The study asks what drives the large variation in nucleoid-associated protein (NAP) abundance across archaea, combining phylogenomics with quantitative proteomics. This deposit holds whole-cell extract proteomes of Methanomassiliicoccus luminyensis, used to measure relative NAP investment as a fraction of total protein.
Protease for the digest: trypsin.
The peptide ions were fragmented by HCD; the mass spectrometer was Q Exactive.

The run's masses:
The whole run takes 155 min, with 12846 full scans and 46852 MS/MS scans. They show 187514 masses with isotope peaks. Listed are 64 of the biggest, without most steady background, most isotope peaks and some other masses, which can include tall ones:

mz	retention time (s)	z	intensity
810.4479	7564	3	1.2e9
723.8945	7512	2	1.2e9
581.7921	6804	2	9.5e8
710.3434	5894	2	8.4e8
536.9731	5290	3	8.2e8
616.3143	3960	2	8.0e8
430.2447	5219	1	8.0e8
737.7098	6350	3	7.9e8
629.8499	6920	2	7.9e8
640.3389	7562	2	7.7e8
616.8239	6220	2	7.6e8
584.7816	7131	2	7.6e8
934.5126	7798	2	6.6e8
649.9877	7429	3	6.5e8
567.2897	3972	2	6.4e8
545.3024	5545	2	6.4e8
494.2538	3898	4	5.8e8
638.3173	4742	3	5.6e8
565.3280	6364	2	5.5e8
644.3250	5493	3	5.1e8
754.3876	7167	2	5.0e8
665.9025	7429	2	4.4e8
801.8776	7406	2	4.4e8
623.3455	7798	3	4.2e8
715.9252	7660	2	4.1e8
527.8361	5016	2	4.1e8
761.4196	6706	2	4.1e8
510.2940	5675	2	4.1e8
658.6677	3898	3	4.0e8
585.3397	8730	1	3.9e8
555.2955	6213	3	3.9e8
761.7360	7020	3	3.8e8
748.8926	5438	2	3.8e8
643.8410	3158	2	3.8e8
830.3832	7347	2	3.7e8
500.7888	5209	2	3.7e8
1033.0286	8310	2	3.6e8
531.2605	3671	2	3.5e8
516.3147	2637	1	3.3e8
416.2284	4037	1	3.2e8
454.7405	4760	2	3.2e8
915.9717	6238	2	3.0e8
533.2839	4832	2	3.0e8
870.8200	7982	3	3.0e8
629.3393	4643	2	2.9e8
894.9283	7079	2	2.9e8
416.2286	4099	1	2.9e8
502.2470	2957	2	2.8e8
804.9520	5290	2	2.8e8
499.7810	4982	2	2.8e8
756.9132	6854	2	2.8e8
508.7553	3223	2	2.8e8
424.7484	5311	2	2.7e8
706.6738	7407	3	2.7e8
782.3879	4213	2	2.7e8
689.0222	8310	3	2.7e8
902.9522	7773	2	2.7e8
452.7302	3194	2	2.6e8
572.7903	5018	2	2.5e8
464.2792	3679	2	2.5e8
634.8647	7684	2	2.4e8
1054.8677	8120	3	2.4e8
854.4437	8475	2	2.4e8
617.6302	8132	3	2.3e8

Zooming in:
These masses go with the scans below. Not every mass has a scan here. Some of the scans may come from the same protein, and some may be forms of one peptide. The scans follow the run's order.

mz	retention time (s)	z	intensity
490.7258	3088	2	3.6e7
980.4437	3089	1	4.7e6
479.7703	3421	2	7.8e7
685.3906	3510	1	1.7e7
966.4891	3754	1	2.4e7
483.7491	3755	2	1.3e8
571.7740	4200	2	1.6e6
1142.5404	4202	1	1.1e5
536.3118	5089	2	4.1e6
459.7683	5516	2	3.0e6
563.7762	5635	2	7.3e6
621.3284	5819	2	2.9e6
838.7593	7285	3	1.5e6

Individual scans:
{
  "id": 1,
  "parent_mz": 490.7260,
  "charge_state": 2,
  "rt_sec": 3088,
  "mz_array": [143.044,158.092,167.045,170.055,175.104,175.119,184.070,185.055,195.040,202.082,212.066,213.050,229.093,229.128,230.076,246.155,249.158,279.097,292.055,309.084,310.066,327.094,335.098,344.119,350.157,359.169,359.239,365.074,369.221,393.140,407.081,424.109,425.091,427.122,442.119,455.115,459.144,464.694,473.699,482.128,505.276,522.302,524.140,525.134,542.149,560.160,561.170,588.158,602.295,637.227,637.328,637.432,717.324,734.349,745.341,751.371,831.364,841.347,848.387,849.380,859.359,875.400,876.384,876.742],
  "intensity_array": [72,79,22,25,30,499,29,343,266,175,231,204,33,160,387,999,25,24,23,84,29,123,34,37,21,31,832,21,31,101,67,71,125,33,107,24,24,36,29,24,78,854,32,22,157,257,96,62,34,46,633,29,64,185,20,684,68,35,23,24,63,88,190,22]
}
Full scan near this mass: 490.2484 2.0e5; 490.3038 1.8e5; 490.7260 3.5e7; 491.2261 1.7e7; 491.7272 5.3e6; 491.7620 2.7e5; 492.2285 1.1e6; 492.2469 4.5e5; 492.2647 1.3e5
Best hit: DNNDYIAR (prob. 99%)
Protein: Uncharacterized protein (MMINT_16390, R9T7L3, Methanomassiliicoccus intestinalis)
Peak annotations: y1-NH3 158.092, y1 175.119, a2 202.082, b2-H2O 212.066, b2-NH3 213.050, internal NN 229.093, y2-NH3 229.128, b2 230.076, y2 246.155, internal DY 279.097, b3-NH3 327.094, b3 344.119, y3 359.239, internal NDY 393.140, b4-NH3 442.119, b4 459.144, y4-NH3 505.276, y4 522.302, y5 637.328, y6-NH3 734.349, y6 751.371, y7-NH3 848.387

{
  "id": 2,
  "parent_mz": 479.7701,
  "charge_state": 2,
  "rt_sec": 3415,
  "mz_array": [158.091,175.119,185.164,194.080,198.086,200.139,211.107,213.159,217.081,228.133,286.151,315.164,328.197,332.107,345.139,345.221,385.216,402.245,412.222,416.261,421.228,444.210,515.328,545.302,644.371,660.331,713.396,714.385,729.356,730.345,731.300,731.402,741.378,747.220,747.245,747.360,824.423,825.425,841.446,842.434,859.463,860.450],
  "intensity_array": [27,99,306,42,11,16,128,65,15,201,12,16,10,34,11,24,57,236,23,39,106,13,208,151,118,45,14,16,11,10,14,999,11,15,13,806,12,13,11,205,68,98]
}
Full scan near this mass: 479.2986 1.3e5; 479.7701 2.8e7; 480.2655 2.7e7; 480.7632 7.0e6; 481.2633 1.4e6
Best hit: unassigned

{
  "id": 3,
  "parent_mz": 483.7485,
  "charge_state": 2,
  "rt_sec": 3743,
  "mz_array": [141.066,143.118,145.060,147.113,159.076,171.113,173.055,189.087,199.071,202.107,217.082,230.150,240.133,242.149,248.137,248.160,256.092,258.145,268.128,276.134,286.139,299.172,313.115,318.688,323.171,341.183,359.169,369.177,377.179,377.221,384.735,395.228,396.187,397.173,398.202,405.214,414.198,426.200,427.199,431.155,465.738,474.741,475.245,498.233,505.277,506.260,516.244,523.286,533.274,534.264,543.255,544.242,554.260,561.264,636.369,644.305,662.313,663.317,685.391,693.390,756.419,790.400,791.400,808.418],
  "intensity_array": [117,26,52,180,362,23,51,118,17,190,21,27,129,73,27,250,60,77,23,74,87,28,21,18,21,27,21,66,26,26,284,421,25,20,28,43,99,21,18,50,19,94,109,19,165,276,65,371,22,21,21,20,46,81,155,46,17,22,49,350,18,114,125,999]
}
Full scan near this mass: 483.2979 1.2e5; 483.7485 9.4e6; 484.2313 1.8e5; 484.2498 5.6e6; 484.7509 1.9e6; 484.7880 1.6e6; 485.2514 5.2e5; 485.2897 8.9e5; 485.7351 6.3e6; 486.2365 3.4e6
Best hit: GTDGIQFTK (prob. 99%)
Protein: Uncharacterized protein (MMINT_02650, R9T465, Methanomassiliicoccus intestinalis)
Peak annotations: b2-H2O 141.066, internal GI-CO 143.118, internal DG-CO 145.060, y1 147.113, b2 159.076, internal GI 171.113, internal DG 173.055, internal TD-CO 189.087, internal TD-H2O 199.071, internal TD 217.082, y2-H2O 230.150, internal IQ 242.149, internal QF-CO 248.137, y2 248.160, b3-H2O 256.092, internal QF 276.134, internal DGI 286.139, internal GIQ 299.172, b4-H2O 313.115, y5++ 318.688, internal QFT-H2O 359.169, internal QFT 377.179, y3-H2O 377.221, y3 395.228, internal DGIQ 414.198, b5-H2O 426.200, p-H2O++ 474.741, p-H2O++ 13C 475.245, y4-H2O 505.277, y4-NH3 506.260, y4 523.286, b6-H2O 554.260, y5 636.369, y6 693.390, y7 808.418

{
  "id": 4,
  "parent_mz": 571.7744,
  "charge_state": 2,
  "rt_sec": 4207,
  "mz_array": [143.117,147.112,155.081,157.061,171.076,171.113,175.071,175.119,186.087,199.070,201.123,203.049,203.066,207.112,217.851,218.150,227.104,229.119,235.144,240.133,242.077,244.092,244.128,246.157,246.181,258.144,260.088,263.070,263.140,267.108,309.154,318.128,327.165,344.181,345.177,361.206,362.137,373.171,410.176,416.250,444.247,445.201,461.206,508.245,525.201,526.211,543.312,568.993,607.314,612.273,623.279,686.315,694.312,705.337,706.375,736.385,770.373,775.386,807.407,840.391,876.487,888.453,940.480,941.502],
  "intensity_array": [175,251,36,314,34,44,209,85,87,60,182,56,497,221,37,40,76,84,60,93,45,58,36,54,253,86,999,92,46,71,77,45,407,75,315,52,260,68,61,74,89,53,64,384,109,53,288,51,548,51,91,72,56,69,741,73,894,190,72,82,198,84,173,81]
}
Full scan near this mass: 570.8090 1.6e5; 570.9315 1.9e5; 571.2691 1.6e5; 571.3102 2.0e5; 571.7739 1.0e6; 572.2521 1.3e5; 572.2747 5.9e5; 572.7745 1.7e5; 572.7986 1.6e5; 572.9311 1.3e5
Best hit: SDGLYVM[Oxidation]DVK (prob. 99%)
Protein: Small ribosomal subunit protein uS2 (rps2P, R9T493, Methanomassiliicoccus intestinalis)
Peak annotations: internal GL-CO 143.117, y1 147.112, internal GL 171.113, a2 175.071, b2 203.066, internal YV-CO 235.144, b3-H2O 242.077, y2 246.181, b3 260.088, internal M[Oxidation]D 263.070, internal YV 263.140, y3-NH3 344.181, a4 345.177, y3 361.206, internal VM[Oxidation]D 362.137, b4 373.171, internal YVM[Oxidation] 410.176, y4-CH4SO 444.247, internal VM[Oxidation]DV 461.206, y4 508.245, internal YVM[Oxidation]D 525.201, y5-CH4SO 543.312, y5 607.314, y6-CH4SO 706.375, y6 770.373, y8 940.480

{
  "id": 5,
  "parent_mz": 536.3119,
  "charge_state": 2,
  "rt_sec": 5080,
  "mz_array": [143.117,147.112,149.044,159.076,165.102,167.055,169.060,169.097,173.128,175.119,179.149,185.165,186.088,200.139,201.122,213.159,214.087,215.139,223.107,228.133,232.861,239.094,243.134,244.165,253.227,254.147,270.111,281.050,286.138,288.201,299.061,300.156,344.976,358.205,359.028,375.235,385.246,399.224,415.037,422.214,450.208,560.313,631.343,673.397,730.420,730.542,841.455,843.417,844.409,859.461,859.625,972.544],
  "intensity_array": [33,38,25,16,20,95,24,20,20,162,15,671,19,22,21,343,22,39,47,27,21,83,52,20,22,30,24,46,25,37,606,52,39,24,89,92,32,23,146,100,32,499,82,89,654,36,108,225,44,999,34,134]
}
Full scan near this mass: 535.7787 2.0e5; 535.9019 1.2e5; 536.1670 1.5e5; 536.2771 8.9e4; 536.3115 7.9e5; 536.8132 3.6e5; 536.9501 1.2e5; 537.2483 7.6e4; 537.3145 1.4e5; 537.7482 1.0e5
Best hit: VLEGLGQSLR (prob. 99%)
Protein: Signal recognition particle 54 kDa protein (srp54, R9TAK0, Methanomassiliicoccus intestinalis)
Peak annotations: internal SL-CO 173.128, y1 175.119, a2 185.165, internal GQ 186.088, internal SL 201.122, b2 213.159, internal LE-CO 215.139, internal GLG 228.133, internal LE 243.134, y2 288.201, internal LEG 300.156, y3-NH3 358.205, y3 375.235, b4 399.224, y5 560.313, y6 673.397, y7 730.420, y8-H2O 841.455, y8 859.461, y9 972.544

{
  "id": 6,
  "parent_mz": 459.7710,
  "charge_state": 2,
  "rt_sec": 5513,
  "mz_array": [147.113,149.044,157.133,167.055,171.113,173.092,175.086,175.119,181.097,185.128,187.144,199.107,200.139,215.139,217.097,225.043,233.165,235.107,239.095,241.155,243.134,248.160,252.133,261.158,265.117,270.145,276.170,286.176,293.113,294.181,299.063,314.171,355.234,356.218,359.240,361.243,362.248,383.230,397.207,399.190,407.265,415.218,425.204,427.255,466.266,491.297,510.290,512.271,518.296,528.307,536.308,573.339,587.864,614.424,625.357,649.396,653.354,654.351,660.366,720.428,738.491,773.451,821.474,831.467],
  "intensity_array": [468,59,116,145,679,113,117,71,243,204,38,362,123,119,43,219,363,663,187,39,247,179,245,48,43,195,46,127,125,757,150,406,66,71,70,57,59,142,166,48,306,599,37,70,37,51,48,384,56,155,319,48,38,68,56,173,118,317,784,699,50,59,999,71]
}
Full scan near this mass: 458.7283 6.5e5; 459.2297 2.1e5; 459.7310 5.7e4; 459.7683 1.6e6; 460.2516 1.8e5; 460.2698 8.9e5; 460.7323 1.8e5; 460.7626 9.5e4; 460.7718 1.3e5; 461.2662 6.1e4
Best hit: PTAIEIFK (prob. 90%)
Protein: Acetyl-CoA decarbonylase/synthase complex subunit gamma (MMINT_19120, R9T953, Methanomassiliicoccus intestinalis)
Peak annotations: y1 147.113, internal AI-CO 157.133, a2 171.113, internal TA 173.092, b2-H2O 181.097, internal AI 185.128, b2 199.107, internal IE-CO 215.139, internal IF-CO 233.165, internal IE 243.134, b3-H2O 252.133, internal IF 261.158, b3 270.145, y2-H2O 276.170, internal TAI 286.176, y2 294.181, internal AIE 314.171, a4 355.234, internal IEI 356.218, b4 383.230, y3 407.265, internal TAIE 415.218, internal AIEI 427.255, b5 512.271, y4-H2O 518.296, y4 536.308, b6 625.357, y5 649.396, y6 720.428, y7 821.474

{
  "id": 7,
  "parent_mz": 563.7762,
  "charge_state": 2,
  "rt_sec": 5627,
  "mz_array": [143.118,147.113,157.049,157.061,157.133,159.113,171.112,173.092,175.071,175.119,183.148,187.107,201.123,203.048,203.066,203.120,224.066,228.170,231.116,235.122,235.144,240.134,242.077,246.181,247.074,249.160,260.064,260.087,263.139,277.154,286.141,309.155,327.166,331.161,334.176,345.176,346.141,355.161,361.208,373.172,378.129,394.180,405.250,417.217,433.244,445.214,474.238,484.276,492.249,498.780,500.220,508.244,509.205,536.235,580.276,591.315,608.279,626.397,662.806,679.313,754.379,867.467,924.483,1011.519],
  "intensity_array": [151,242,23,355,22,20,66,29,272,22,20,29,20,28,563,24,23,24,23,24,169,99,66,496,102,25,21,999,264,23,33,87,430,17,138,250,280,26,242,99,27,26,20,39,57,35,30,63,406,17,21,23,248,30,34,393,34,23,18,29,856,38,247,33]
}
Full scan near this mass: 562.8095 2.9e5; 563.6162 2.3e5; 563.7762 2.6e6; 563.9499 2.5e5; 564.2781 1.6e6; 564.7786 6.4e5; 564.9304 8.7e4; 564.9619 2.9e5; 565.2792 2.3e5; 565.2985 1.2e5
Compared with scan 4, the neutral mass is about 16.00 Da lighter. Shared peaks include scan 4's b2, b3, b4, y1, y2 and y3. Moved by the same mass: that scan's y4 to 492.249, y5 to 591.315, y6 to 754.379, y8 to 924.483.
Best hit: SDGLYVMDVK (prob. 99%)
Protein: Small ribosomal subunit protein uS2 (rps2P, R9T493, Methanomassiliicoccus intestinalis)
Peak annotations: internal GL-CO 143.118, y1 147.113, internal GL 171.112, a2 175.071, b2 203.066, internal VM-CO 203.120, y2-H2O 228.170, internal VM 231.116, internal YV-CO 235.144, b3-H2O 242.077, y2 246.181, internal MD 247.074, internal LY-CO 249.160, b3 260.087, internal YV 263.139, internal LY 277.154, internal DGL 286.141, internal GLY 334.176, a4 345.176, internal VMD 346.141, b4-H2O 355.161, y3 361.208, b4 373.172, internal YVM 394.180, internal GLYV 433.244, internal VMDV 445.214, y4-H2O 474.238, y4 492.249, internal YVMD 509.205, b5 536.235, y5 591.315, y6 754.379, y7 867.467, y8 924.483

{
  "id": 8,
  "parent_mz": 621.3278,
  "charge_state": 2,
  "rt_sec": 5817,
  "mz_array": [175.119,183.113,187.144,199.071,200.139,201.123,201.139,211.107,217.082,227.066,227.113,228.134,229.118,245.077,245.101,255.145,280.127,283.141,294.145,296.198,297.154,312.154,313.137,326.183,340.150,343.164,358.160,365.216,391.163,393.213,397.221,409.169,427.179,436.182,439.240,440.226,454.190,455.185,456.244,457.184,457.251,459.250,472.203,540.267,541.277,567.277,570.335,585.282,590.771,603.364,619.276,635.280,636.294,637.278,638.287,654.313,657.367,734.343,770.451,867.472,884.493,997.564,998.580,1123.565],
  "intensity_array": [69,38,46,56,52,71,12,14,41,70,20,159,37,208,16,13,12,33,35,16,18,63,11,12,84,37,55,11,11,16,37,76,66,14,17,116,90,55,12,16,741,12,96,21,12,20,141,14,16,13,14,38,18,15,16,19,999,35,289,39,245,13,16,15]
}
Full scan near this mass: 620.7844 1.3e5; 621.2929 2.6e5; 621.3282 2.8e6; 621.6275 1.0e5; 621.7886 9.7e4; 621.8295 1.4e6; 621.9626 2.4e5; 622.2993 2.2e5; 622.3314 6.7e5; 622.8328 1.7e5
Best hit: EDLNISIPGGAR (prob. 99%)
Protein: Glutamyl-tRNA(Gln) amidotransferase subunit E (gatE, R9T977, Methanomassiliicoccus intestinalis)
Peak annotations: y1 175.119, internal IS-H2O 183.113, internal LN-CO 200.139, internal IS 201.123, a2 217.082, b2-H2O 227.066, internal LN 228.134, internal DL 229.118, b2 245.077, internal PGGA 283.141, b3-H2O 340.150, b3 358.160, y5-NH3 440.226, b4-H2O 454.190, internal DLNI 456.244, y5 457.251, b4 472.203, b5-H2O 567.277, y6 570.335, b5 585.282, b6-H2O 654.313, y7 657.367, y8 770.451, y9-NH3 867.472, y9 884.493

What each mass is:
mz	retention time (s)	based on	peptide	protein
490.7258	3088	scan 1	DNNDYIAR	Uncharacterized protein (R9T7L3)
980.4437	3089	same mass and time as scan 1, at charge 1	DNNDYIAR	Uncharacterized protein (R9T7L3)
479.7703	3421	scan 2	unknown	-
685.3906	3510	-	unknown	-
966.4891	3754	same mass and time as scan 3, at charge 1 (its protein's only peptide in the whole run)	GTDGIQFTK	Uncharacterized protein (R9T465) (rests on one peptide)
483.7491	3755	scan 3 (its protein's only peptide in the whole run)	GTDGIQFTK	Uncharacterized protein (R9T465) (rests on one peptide)
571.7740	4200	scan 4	SDGLYVM[Oxidation]DVK	rps2P
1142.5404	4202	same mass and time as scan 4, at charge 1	SDGLYVM[Oxidation]DVK	rps2P
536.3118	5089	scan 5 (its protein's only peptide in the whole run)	VLEGLGQSLR	srp54 (rests on one peptide)
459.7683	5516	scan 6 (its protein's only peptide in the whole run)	PTAIEIFK	Acetyl-CoA decarbonylase/synthase complex subunit gamma (R9T953) (rests on one peptide)
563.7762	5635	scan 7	SDGLYVMDVK	rps2P
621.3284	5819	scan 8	EDLNISIPGGAR	gatE
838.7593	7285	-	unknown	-